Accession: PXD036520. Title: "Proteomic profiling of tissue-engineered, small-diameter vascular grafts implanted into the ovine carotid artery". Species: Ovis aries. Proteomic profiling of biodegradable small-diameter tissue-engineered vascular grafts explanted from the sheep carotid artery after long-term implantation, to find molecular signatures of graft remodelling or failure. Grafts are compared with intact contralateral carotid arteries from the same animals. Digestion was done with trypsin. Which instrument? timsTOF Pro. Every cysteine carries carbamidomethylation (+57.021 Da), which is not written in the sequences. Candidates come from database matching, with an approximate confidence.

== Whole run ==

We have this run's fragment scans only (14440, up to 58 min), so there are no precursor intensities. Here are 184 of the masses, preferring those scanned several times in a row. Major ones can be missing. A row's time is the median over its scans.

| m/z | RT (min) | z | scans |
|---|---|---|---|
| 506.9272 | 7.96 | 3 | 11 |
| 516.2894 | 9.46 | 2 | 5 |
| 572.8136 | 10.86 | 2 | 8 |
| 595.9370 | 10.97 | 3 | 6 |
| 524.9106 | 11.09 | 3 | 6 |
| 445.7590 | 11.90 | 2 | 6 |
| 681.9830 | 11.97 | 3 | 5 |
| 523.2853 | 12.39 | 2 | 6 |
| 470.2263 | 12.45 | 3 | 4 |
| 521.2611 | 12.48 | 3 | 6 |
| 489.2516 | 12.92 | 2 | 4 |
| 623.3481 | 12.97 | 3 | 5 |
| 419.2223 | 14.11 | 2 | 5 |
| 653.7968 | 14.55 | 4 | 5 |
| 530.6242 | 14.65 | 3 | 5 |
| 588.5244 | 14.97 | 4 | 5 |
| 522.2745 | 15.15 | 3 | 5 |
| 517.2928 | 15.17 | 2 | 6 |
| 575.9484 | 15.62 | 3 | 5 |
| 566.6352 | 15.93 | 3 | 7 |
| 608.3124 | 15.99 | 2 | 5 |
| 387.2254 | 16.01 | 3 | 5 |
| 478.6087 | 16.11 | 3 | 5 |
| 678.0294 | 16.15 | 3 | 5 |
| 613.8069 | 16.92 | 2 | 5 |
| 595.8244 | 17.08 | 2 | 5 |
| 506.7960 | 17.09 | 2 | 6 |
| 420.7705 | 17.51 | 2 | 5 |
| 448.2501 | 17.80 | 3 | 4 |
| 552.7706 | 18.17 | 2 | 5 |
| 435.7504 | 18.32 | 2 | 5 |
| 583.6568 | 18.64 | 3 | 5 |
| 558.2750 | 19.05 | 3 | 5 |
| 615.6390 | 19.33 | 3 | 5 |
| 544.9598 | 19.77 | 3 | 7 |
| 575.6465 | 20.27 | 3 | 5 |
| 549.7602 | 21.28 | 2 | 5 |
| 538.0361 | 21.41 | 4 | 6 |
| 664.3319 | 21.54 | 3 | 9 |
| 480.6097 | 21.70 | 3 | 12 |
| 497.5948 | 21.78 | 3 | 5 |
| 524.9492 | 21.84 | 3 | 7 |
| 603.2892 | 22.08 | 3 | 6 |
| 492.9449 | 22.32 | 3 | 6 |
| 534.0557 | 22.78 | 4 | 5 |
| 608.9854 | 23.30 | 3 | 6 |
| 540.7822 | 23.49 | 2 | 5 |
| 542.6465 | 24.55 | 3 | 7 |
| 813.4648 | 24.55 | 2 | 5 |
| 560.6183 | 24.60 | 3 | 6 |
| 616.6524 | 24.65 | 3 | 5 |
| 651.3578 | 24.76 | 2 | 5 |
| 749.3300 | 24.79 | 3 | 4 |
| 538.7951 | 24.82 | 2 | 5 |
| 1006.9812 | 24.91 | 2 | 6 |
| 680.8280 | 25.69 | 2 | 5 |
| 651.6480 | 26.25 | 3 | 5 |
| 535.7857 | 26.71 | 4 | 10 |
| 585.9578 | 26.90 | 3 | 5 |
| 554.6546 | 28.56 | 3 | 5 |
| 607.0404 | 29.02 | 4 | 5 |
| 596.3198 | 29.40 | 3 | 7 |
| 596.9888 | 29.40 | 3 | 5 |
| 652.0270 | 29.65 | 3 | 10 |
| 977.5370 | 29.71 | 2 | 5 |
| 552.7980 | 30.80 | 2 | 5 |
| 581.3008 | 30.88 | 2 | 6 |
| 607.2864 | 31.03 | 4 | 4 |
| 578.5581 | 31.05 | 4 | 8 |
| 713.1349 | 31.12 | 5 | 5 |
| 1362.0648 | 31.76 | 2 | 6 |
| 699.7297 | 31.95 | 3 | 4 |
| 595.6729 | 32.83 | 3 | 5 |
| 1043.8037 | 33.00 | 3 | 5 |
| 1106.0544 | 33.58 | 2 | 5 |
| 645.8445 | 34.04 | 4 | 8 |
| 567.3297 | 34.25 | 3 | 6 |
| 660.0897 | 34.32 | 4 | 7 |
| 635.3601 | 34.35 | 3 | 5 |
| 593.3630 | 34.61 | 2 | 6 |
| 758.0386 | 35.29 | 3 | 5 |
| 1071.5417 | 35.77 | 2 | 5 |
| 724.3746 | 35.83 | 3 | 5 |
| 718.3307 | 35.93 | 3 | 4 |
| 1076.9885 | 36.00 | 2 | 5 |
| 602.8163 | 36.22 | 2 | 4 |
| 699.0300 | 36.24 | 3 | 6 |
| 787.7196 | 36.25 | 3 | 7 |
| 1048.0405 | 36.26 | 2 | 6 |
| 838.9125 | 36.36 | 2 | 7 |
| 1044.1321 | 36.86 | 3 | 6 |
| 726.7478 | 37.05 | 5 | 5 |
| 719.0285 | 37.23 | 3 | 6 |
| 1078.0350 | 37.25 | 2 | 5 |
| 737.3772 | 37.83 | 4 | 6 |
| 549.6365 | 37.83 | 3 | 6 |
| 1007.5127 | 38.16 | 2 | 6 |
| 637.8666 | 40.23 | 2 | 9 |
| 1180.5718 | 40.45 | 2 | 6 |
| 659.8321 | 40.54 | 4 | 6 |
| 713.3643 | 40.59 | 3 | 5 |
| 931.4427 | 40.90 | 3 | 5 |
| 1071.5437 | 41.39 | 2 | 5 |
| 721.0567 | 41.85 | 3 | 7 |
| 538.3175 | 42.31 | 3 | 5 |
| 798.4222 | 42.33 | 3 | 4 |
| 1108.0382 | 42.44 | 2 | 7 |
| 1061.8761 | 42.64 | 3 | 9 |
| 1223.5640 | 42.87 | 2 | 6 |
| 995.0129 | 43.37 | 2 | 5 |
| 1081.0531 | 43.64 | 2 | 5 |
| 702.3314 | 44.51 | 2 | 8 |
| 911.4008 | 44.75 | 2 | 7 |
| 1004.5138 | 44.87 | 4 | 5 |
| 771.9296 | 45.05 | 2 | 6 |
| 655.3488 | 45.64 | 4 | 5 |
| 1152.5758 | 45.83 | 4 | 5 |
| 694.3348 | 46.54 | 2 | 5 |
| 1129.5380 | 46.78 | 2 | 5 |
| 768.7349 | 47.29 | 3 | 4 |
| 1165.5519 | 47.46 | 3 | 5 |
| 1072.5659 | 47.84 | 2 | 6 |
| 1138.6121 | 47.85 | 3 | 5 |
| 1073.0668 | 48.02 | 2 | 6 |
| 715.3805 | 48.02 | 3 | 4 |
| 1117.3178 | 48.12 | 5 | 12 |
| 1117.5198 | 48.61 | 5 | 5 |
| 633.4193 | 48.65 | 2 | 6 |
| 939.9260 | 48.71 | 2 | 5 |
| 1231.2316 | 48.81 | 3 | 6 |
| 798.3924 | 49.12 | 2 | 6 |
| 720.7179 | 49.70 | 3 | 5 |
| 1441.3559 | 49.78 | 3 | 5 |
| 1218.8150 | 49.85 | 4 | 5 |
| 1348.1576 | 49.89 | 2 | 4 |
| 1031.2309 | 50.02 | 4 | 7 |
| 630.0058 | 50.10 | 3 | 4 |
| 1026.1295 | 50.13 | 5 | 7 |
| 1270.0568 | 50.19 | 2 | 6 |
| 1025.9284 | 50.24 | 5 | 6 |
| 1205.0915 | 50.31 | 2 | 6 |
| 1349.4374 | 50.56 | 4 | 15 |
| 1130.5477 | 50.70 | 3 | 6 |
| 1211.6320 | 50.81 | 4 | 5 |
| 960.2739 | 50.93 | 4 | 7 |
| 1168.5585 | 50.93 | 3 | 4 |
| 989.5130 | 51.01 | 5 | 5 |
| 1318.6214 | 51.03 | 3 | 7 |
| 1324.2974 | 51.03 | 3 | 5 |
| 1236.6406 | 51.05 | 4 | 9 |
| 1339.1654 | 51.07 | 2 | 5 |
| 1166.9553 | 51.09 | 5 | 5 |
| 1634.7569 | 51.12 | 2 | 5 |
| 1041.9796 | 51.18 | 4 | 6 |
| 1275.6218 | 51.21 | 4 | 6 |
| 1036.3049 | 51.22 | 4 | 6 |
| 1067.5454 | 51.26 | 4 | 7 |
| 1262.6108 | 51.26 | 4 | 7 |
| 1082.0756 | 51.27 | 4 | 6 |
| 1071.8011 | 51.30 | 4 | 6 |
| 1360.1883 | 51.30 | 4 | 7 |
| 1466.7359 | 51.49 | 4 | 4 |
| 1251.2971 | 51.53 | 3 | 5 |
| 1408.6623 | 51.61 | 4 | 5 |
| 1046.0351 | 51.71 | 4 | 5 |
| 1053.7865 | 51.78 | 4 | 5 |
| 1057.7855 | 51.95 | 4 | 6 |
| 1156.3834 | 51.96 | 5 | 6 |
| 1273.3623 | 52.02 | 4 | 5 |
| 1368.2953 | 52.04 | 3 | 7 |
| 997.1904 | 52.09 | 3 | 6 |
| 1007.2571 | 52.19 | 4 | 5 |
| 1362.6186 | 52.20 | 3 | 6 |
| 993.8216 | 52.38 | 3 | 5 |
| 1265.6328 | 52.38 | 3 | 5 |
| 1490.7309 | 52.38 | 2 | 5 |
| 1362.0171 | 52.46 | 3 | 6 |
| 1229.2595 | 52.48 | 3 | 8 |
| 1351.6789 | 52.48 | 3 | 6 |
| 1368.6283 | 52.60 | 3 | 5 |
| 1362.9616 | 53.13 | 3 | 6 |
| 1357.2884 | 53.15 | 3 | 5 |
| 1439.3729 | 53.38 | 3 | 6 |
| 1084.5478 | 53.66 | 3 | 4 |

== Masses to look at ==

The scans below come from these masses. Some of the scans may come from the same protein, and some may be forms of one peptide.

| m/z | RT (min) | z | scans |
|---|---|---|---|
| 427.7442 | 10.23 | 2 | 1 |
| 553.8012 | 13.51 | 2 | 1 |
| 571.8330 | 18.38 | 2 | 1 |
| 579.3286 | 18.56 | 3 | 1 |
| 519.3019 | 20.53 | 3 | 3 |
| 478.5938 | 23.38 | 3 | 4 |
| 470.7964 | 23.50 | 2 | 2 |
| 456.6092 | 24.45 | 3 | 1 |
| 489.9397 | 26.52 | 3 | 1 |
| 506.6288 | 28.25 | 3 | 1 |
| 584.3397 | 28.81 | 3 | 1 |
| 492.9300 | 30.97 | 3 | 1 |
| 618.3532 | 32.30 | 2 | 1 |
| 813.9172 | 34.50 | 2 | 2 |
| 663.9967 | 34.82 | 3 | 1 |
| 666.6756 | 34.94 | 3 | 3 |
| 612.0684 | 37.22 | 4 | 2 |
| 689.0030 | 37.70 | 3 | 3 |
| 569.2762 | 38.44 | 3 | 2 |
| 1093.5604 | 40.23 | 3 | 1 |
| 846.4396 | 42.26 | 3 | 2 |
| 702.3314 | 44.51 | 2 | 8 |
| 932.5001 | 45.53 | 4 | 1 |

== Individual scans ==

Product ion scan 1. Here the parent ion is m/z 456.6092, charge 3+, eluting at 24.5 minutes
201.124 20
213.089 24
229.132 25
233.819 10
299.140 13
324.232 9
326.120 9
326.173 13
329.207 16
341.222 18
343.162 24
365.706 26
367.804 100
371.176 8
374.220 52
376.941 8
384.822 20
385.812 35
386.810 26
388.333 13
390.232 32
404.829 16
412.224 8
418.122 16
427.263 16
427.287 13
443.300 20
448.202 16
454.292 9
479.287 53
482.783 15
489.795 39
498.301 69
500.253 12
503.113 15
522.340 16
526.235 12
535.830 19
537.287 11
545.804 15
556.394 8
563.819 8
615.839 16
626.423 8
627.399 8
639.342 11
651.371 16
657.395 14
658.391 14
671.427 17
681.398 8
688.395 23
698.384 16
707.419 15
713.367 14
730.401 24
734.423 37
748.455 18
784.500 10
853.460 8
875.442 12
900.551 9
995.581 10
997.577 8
Peak identities:
443.300  y4
995.581  y9
498.301  y9++
563.819  y10++
698.384  b6
Proposed peptide: LKMPDINIKAPK [90%]

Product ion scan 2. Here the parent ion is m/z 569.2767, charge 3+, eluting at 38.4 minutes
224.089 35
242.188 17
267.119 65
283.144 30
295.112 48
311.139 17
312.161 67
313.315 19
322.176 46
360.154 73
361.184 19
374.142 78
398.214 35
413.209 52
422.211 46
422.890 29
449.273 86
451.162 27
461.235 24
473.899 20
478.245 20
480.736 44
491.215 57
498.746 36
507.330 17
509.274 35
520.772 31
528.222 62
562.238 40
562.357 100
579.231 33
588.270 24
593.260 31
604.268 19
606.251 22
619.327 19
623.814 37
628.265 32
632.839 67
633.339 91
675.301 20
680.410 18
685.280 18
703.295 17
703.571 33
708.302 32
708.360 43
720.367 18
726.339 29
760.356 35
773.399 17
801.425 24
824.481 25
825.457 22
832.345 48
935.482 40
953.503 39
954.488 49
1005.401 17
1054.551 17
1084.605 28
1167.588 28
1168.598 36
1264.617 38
Peak identities:
449.273  y4
562.357  y5
953.503  y8
1167.588  y10
295.112  b2
935.482  y8-H2O
623.814  y11-H2O++
267.119  a2
1168.598  y10 iso1
Proposed peptide: MYFPDVEFDIKSSK [90%]

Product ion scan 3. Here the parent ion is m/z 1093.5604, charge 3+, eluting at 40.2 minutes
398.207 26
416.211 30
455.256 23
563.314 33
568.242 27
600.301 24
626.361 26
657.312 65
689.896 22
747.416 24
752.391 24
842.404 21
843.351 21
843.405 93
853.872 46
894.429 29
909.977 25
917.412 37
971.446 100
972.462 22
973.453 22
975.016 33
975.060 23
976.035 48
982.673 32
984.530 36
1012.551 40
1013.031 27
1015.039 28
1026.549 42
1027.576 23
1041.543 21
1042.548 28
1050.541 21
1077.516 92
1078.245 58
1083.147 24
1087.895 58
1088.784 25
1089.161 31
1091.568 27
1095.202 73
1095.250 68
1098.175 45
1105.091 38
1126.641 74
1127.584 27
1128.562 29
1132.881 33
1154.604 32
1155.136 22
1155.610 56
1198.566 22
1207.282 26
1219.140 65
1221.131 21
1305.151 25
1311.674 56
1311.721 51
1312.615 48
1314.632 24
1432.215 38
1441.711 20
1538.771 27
Peak identities:
416.211  y4
600.301  y6
657.312  y7
842.404  y9
971.446  y10
1198.566  y13
1312.615  y15
1077.516  y24++
1026.549  b11
563.314  b12++
689.896  b15++
747.416  b16++
1012.551  b22++
1105.091  b25++
1154.604  b26++
1219.140  b27++
1311.674  b29++
1432.215  b32++
398.207  y4-H2O
975.016  b21-H2O++
1087.895  prec-NH3+++
Proposed peptide: GLDLGSKGGIQVPGVDVSSSLGGGAVEGQGPSPDGK [90%]

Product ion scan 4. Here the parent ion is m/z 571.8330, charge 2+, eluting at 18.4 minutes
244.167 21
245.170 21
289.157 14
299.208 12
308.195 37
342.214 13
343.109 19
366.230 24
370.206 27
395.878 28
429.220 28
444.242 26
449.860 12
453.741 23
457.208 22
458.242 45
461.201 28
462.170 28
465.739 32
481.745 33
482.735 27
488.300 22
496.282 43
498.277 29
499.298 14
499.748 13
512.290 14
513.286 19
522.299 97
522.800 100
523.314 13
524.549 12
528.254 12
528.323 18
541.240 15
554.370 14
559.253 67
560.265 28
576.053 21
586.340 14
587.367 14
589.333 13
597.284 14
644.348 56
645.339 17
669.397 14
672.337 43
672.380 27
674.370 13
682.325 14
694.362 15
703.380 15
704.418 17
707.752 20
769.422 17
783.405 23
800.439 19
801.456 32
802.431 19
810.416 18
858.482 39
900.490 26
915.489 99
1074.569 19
Peak identities:
244.167  y2
488.300  y4
587.367  y5
801.456  y7
858.482  y8
915.489  y9
522.299  y10++
342.214  b4
513.286  y10-H2O++
522.800  y10++ iso1
Proposed peptide: VKGGVDVMLPK [99%]

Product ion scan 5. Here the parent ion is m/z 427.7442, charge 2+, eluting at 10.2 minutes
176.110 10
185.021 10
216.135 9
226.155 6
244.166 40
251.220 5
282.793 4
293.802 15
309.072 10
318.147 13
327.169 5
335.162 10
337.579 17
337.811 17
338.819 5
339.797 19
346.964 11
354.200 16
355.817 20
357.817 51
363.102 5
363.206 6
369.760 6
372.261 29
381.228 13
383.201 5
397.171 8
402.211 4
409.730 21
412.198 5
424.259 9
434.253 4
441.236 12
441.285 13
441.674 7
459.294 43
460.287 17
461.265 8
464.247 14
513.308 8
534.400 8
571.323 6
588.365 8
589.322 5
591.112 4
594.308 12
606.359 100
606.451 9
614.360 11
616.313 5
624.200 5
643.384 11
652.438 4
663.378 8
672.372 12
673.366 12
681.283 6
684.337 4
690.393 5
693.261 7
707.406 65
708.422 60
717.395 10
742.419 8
Peak identities:
244.166  y2
372.261  y3
459.294  y4
606.359  y5
707.406  y6
226.155  y2-H2O
441.285  y4-H2O
690.393  y6-NH3
464.247  internal TFSK
Proposed peptide: FTFSKPK [99%]

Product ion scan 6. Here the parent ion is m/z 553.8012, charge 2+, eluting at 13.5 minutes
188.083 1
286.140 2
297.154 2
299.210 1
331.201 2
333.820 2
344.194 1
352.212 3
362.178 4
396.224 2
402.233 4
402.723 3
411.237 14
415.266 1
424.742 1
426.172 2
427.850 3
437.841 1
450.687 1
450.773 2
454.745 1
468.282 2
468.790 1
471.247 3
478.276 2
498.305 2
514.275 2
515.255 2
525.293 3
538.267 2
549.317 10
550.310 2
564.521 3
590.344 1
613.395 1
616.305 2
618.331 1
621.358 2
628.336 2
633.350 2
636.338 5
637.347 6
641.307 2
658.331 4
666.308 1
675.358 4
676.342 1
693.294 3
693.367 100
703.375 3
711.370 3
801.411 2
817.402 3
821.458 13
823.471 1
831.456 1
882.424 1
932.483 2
Peak identities:
549.317  y5
636.338  y6
693.367  y7
821.458  y8
411.237  y8++
525.293  y10++
286.140  b3
471.247  b5
932.483  b10
362.178  y3-NH3
618.331  y6-H2O
675.358  y7-H2O
676.342  y7-NH3
402.233  y8-H2O++
402.723  y8-NH3++
396.224  b4-H2O
711.370  b8-NH3
Proposed peptide: GDLKGSGIGFR [99%]

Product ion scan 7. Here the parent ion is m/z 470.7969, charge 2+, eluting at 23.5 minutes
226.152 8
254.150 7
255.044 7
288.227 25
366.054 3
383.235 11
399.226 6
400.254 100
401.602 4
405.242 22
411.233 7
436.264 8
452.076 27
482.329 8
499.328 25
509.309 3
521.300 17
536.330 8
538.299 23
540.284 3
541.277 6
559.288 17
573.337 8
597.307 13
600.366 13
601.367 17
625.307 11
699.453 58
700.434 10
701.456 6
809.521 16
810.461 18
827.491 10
Peak identities:
400.254  y4
499.328  y5
600.366  y6
699.453  y7
827.491  y8
383.235  y4-NH3
810.461  y8-NH3
405.242  y8-H2O++
254.150  internal VPG
Proposed peptide: IQVTVPGVK [99%]

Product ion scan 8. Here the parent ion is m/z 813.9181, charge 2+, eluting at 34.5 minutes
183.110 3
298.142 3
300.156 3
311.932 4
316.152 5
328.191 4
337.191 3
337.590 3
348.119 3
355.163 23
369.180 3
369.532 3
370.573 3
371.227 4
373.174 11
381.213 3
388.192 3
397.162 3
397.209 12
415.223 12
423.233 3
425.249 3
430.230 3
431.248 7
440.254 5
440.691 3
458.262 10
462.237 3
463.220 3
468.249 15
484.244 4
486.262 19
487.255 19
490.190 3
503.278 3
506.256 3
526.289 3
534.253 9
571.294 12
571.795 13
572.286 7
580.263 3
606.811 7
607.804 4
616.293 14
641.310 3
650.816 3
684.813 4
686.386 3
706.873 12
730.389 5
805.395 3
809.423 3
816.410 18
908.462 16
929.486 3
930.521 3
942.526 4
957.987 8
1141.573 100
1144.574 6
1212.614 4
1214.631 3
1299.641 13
Peak identities:
430.230  y4
487.255  y5
616.293  y6
816.410  y8
929.486  y9
1141.573  y11
571.294  y11++
1212.614  y12
606.811  y12++
1299.641  y13
706.873  y14++
328.191  b3
415.223  b4
486.262  b5
316.152  y3-NH3
641.310  y13-H2O++
397.209  b4-H2O
468.249  b5-H2O
458.262  a5
805.395  prec-NH3++
300.156  internal IEG
526.289  internal PDLSI
571.795  y11++ iso1
Proposed peptide: VDISAPDLSIEGPEGK [99%]

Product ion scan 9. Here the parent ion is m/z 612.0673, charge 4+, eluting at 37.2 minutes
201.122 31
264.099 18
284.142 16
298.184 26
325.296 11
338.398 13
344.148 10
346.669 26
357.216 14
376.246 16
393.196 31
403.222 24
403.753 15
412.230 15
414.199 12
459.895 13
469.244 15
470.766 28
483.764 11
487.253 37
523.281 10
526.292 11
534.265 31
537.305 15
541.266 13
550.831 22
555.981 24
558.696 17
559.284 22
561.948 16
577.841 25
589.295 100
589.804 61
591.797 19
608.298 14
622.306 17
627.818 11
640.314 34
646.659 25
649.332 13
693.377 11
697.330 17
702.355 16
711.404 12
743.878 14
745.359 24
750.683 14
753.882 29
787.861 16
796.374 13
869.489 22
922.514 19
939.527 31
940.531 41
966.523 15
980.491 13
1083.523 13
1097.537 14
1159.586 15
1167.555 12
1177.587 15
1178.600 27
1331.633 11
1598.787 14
Peak identities:
487.253  y5
1177.587  y11
589.295  y11++
393.196  y11+++
697.330  y13++
753.882  y14++
541.266  y15+++
711.404  b7
939.527  b9
469.244  y5-H2O
1159.586  y11-H2O
745.359  y14-NH3++
201.122  a2
344.148  internal DID
Proposed peptide: IDVKGPTLDIDTPDIDIHGPEGK [90%]

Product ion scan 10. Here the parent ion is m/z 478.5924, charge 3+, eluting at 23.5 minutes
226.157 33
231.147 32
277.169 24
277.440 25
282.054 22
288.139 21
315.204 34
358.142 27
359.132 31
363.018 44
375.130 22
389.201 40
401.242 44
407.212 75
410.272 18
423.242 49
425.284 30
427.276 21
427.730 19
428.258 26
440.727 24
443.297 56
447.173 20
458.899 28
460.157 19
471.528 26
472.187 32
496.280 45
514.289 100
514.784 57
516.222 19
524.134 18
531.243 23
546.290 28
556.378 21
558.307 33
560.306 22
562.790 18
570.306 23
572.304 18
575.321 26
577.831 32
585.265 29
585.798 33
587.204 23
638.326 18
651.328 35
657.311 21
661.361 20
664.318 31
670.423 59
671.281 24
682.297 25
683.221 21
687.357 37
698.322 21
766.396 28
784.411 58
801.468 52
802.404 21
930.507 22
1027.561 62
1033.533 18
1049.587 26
Peak identities:
315.204  y3
443.297  y4
556.378  y5
670.423  y6
801.468  y7
401.242  y7++
930.507  y8
1027.561  y9
514.289  y9++
407.212  b3
226.157  y2-H2O
389.201  b3-H2O
358.142  internal MPE
472.187  internal PEMN
Proposed peptide: FKMPEMNIKAPK [99%]

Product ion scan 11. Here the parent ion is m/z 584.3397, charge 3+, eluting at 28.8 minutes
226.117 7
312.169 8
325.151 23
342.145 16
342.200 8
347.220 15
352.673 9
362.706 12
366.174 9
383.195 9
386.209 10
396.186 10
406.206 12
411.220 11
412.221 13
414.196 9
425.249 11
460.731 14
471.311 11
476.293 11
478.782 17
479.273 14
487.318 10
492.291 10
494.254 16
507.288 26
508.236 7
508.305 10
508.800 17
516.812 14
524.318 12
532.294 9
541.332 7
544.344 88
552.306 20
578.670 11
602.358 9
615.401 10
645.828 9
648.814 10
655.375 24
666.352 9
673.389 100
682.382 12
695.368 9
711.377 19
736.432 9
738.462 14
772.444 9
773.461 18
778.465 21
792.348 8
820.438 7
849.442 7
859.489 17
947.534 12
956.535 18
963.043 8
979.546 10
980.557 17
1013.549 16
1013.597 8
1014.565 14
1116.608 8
Peak identities:
487.318  y5
544.344  y6
673.389  y7
772.444  y8
859.489  y9
956.535  y10
478.782  y10++
1013.549  y11
507.288  y11++
524.318  b5
738.462  b7
979.546  b10
655.375  y7-H2O
578.670  prec-NH3+++
Proposed peptide: LKGPQITGPSVEGGLGLK [90%]

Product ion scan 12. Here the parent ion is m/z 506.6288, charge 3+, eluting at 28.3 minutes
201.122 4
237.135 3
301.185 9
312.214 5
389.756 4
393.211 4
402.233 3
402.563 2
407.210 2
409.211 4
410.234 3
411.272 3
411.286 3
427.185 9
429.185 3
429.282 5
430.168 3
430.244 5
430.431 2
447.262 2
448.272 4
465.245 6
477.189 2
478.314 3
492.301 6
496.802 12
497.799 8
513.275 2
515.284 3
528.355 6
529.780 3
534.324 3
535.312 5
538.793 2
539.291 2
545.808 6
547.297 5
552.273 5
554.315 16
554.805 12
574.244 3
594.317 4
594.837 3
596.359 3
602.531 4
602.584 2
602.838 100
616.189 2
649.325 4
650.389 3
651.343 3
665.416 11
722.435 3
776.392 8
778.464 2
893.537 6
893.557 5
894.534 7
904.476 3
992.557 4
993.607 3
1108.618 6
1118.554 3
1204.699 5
Peak identities:
301.185  y3
429.282  y4
528.355  y5
665.416  y6
389.756  y7++
893.537  y8
447.262  y8++
496.802  y9++
554.315  y10++
1204.699  y11
602.838  y11++
402.233  y11+++
201.122  b2
411.272  y4-H2O
545.808  y10-NH3++
594.317  y11-NH3++
650.389  y12-H2O++
237.135  internal HV
427.185  internal PDVD
465.245  internal VDLH
478.314  internal LHVK
Proposed peptide: LSIPDVDLHVKGPK [99%]

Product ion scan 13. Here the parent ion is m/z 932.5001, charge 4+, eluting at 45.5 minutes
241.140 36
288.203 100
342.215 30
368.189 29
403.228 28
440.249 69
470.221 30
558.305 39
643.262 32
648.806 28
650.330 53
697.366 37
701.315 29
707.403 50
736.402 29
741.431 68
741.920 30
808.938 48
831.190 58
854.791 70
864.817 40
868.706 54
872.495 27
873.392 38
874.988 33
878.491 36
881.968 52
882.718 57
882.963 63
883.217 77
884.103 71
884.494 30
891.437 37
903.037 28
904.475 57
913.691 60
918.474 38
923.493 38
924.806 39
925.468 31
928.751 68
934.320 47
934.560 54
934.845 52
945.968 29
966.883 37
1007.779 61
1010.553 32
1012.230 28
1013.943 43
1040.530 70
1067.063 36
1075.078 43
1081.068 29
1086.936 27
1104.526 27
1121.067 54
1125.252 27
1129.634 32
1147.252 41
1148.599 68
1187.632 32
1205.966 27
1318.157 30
Peak identities:
288.203  y2
403.228  y3
741.431  y7
878.491  y8
697.366  y13++
736.402  y21+++
934.845  y27+++
1010.553  y29+++
470.221  b5
925.468  b9
1147.252  b34+++
Proposed peptide: ISGPDLDLNLKGPSLKGDLDVSVPSMTVHAPGLDLR [90%]

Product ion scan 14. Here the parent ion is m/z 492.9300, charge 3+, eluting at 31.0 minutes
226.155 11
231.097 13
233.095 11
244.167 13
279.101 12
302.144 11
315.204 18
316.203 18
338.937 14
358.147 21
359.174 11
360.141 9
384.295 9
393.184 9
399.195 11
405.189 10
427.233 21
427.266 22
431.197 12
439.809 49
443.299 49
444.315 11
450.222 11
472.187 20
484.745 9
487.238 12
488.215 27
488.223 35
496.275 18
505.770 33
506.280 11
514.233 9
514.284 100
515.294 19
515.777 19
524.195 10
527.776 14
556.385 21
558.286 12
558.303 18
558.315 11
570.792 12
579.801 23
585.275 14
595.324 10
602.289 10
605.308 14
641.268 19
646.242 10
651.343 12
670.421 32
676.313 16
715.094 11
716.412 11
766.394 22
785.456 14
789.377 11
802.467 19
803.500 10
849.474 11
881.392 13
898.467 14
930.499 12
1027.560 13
Relative to scan 10, the neutral mass is about 43.01 Da heavier. The peaks in common include scan 10's y3, y4, y5, y6, y8, y9 and y9++. Moved by the same mass: scan 10's b3 to 450.222.
Peak identities:
244.167  y2
315.204  y3
443.299  y4
556.385  y5
670.421  y6
930.499  y8
1027.560  y9
514.284  y9++
579.801  y10++
450.222  b3
676.313  b5
226.155  y2-H2O
505.770  y9-NH3++
570.792  y10-H2O++
302.144  b2-NH3
359.174  internal MNI
427.266  internal NIKA
472.187  internal PEMN
488.215  internal EMNI
585.275  internal PEMNI
Proposed peptide: (carb)-FKMPEMNIKAPK [80%]; alternatively FK(carb)MPEMNIKAPK [10%]; alternatively another sequence or form [10%]

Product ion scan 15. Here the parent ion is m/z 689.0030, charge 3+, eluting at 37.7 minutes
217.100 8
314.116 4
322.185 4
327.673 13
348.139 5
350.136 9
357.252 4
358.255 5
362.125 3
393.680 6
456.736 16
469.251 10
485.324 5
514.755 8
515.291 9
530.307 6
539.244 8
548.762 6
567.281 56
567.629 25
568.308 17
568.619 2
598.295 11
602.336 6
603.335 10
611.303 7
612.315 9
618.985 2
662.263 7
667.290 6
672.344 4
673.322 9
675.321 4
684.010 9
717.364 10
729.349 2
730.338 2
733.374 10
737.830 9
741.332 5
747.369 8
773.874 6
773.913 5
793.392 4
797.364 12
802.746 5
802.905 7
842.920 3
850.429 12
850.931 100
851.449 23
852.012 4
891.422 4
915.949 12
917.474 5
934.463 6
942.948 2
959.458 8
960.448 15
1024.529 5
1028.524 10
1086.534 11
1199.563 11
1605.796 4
Peak identities:
357.252  y3
602.336  y5
717.364  y6
1028.524  y9
514.755  y9++
850.429  y16++
915.949  y17++
959.458  y18++
667.290  b6
598.295  y11-H2O++
793.392  y15-NH3++
217.100  b2-H2O
348.139  b3-H2O
Proposed peptide: FSMPGFKGQGPDVDMNLPK [90%]

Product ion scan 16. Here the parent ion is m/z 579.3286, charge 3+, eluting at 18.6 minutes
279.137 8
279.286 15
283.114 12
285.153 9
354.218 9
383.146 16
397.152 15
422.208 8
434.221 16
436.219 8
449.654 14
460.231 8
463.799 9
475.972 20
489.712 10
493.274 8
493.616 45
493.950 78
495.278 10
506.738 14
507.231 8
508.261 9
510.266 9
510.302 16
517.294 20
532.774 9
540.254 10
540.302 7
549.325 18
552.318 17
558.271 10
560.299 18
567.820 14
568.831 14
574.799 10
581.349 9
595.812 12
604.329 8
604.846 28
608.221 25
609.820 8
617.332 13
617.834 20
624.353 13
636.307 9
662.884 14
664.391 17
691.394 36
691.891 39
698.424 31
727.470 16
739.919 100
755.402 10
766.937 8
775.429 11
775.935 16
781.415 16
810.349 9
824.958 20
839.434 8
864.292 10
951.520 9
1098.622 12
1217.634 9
Peak identities:
698.424  y7
549.325  y11++
662.884  y13++
691.394  y14++
739.919  y15++
493.616  y15+++
775.429  y16++
517.294  y16+++
604.846  y12-NH3++
766.937  y16-NH3++
493.274  b6-H2O
493.950  y15+++ iso1
691.891  y14++ iso1
775.935  y16++ iso1
Proposed peptide: VSAPGVQGDVKGPQVAVK [90%]

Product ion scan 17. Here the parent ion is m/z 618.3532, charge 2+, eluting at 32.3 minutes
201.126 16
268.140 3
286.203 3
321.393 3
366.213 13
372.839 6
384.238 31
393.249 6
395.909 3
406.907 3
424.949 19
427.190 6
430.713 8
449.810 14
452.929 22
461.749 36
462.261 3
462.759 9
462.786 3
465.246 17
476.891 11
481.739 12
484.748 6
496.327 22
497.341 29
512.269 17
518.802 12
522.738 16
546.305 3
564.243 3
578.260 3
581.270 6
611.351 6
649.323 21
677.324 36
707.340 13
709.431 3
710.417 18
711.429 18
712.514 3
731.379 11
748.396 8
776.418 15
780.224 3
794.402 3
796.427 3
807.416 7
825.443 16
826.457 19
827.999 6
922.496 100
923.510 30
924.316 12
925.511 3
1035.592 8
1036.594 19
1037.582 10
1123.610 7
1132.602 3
Compared with scan 12, the neutral mass is about 282.17 Da lighter. Recurring here: scan 12's b2. Moved by the same mass, divided by the ion's charge: that scan's y8 to 611.351 (y5 here), y11++ to 461.749 (y8++ here).
Peak identities:
496.327  y4
611.351  y5
710.417  y6
825.443  y7
922.496  y8
461.749  y8++
1035.592  y9
201.126  b2
366.213  y3-NH3
393.249  b4-H2O
465.246  internal VDLH
677.324  internal PDVDLH
Proposed peptide: LSIPDVDLHVK [99%]

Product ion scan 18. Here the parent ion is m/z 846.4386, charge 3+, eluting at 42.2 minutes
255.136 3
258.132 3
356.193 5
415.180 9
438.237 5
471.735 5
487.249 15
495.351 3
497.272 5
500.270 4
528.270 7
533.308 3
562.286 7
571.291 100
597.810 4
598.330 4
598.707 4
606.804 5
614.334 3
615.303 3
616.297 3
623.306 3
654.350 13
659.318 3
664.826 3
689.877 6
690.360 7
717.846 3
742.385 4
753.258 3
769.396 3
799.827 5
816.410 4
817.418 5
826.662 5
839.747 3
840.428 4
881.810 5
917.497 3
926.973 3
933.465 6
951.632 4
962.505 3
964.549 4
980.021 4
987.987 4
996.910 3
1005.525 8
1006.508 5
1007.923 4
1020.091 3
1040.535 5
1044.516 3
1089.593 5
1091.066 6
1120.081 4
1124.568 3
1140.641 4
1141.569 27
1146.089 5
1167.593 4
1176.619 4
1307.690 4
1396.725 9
Relative to scan 8, this peptide measures about 910.47 Da heavier. The peaks in common include that scan's y5, y6, y8, y11, y11++ and y12++. Shifted by that mass: that scan's b5 to 1396.725 (b14 here).
Peak identities:
487.249  y5
616.297  y6
816.410  y8
1044.516  y10
1141.569  y11
571.291  y11++
606.804  y12++
1005.525  y20++
415.180  b4
528.270  b5
615.303  b6
1396.725  b14
1167.593  b23++
356.193  y7-H2O++
1124.568  y11-NH3
562.286  y11-H2O++
597.810  y12-H2O++
917.497  y18-H2O++
497.272  b10-NH3++
1307.690  b13-H2O
654.350  b13-H2O++
689.877  b14-H2O++
690.360  b14-NH3++
500.270  a5
840.428  prec-H2O+++
Proposed peptide: ADLDISAPKVDISAPDLSIEGPEGK [90%]

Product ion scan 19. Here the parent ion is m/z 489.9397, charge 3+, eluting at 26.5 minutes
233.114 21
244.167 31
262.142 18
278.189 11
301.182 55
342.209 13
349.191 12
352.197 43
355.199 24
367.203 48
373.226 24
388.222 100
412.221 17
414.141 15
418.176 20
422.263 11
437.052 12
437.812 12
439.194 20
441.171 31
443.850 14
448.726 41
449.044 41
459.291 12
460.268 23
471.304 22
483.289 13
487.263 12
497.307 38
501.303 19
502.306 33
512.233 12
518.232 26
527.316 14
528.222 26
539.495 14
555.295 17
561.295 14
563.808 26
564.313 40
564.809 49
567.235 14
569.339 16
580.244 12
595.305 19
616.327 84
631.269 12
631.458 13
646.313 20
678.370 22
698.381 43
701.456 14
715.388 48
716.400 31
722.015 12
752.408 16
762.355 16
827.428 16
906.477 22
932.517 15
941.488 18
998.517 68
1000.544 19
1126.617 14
Peak identities:
244.167  y2
301.182  y3
388.222  y4
501.303  y5
616.327  y6
715.388  y7
941.488  y9
998.517  y10
1126.617  y11
563.808  y11++
342.209  b3
527.316  b5
483.289  y5-H2O
698.381  y7-NH3
349.191  y7-H2O++
827.428  y8-NH3
555.295  y11-NH3++
355.199  internal ISGP
412.221  internal KGPE
Proposed peptide: LDIKGPEVDISGPK [99%]

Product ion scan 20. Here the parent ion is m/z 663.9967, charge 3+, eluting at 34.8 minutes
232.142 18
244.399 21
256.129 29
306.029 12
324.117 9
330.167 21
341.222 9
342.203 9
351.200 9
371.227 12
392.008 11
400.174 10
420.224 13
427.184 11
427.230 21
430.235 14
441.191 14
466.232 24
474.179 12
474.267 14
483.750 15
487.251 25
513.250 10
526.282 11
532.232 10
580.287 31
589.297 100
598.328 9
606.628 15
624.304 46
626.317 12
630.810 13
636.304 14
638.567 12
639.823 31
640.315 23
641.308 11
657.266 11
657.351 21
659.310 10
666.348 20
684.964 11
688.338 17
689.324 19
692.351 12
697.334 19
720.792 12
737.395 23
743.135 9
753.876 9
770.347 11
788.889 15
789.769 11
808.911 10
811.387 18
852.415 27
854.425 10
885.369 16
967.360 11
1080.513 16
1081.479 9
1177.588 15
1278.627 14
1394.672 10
Compared with scan 9, this peptide measures about 455.27 Da lighter. Shared peaks include scan 9's y5, y11, y11++, y13++ and y14++. Shifted by that mass: scan 9's b7 to 256.129 (b3 here).
Peak identities:
430.235  y4
487.251  y5
624.304  y6
737.395  y7
852.415  y8
1177.588  y11
589.297  y11++
1278.627  y12
639.823  y12++
697.334  y13++
753.876  y14++
811.387  y15++
256.129  b3
580.287  y11-H2O++
630.810  y12-H2O++
688.338  y13-H2O++
351.200  b4-H2O
466.232  b5-H2O
330.167  internal TLD
342.203  internal LDI
Proposed peptide: GPTLDIDTPDIDIHGPEGK [99%]

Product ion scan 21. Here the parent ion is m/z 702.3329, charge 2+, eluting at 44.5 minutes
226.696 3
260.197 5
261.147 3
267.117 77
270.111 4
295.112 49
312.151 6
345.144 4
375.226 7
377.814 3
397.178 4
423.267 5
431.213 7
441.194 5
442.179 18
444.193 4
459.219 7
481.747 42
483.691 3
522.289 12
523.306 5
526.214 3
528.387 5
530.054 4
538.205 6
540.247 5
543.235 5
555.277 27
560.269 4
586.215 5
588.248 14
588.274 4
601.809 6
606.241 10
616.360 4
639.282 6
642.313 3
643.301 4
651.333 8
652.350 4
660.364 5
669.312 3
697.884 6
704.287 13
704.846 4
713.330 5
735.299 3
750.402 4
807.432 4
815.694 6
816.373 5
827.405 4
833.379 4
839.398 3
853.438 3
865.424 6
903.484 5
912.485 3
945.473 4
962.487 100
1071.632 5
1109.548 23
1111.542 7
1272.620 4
Against scan 2, this peptide measures about 302.16 Da lighter. Recurring here: scan 2's b2. Shifted by that mass: scan 2's y5 to 260.197 (y2 here), y8 to 651.333 (y5 here), y10 to 865.424 (y7 here).
Peak identities:
260.197  y2
375.226  y3
522.289  y4
651.333  y5
750.402  y6
865.424  y7
962.487  y8
481.747  y8++
1109.548  y9
555.277  y9++
1272.620  y10
295.112  b2
442.179  b3
945.473  y8-NH3
267.117  a2
441.194  internal PDVE
Proposed peptide: MYFPDVEFDIK [99%]

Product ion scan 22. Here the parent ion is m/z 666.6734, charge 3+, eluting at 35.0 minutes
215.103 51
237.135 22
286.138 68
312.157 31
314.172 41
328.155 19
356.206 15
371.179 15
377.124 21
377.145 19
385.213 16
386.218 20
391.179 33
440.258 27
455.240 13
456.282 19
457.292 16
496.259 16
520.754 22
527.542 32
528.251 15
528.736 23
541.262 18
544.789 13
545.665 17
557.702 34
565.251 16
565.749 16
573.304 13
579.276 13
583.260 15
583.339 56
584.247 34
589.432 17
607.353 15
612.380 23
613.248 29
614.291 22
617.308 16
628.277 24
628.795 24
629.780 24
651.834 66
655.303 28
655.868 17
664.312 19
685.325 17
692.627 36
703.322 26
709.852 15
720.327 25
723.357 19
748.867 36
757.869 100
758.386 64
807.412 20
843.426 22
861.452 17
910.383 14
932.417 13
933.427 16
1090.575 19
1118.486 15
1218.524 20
Peak identities:
583.339  y4
544.789  y9++
651.834  y11++
757.869  y13++
807.412  y14++
215.103  b2
314.172  b3
385.213  b4
748.867  y13-H2O++
312.157  internal VPD
Proposed peptide: VDVAVPDVDVHGPDWHLK [90%]

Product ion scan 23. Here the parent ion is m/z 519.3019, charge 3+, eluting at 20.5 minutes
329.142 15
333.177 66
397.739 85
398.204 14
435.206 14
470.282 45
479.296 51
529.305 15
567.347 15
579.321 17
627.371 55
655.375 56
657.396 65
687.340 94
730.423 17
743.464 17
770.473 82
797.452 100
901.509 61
Peak identities:
333.177  y3
657.396  y6
770.473  y7
901.509  y8
655.375  b7
329.142  internal GGVD
Proposed peptide: VKGGVDVMLPKVEGK [90%]

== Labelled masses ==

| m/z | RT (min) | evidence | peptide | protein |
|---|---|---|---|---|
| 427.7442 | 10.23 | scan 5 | FTFSKPK | AHNAK |
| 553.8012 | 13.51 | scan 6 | GDLKGSGIGFR | AHNAK |
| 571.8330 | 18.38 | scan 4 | VKGGVDVMLPK | AHNAK |
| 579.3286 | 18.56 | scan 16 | VSAPGVQGDVKGPQVAVK | AHNAK |
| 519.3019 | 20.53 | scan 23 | VKGGVDVMLPKVEGK | AHNAK |
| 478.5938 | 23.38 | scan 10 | FKMPEMNIKAPK | AHNAK |
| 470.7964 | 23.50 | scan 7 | IQVTVPGVK | AHNAK |
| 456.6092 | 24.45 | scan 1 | LKMPDINIKAPK | AHNAK |
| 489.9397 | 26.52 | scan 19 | LDIKGPEVDISGPK | AHNAK |
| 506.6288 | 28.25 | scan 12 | LSIPDVDLHVKGPK | AHNAK |
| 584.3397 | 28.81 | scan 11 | LKGPQITGPSVEGGLGLK | AHNAK |
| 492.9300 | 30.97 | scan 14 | (carb)-FKMPEMNIKAPK (site uncertain) | AHNAK |
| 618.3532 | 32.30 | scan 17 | LSIPDVDLHVK | AHNAK |
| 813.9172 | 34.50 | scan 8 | VDISAPDLSIEGPEGK | AHNAK |
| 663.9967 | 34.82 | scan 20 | GPTLDIDTPDIDIHGPEGK | AHNAK |
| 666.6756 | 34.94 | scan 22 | VDVAVPDVDVHGPDWHLK | AHNAK |
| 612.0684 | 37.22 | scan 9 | IDVKGPTLDIDTPDIDIHGPEGK | AHNAK |
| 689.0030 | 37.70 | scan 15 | FSMPGFKGQGPDVDMNLPK | AHNAK |
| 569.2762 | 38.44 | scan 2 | MYFPDVEFDIKSSK | AHNAK |
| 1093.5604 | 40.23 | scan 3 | GLDLGSKGGIQVPGVDVSSSLGGGAVEGQGPSPDGK | AHNAK |
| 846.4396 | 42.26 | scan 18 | ADLDISAPKVDISAPDLSIEGPEGK | AHNAK |
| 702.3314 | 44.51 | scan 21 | MYFPDVEFDIK | AHNAK |
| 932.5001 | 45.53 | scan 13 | ISGPDLDLNLKGPSLKGDLDVSVPSMTVHAPGLDLR | AHNAK |

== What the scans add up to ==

- Scans 1, 2, 3, 4, 5, 6, 7, 8, 9, 10, 11, 12, 13, 14, 15, 16, 17, 18, 19, 20, 21, 22 and 23: 22 peptides of AHNAK nucleoprotein (AHNAK, A0AC11ECI0). These scans cover residues 246-254, 266-301, 372-389, 522-539, 585-599, 699-712, 808-819, 1027-1051, 2246-2264, 2732-2749, 3439-3452, 3643-3654, 4483-4505, 5020-5033, 5227-5262, 5463-5473 and 5655-5661 of its 5828 residues.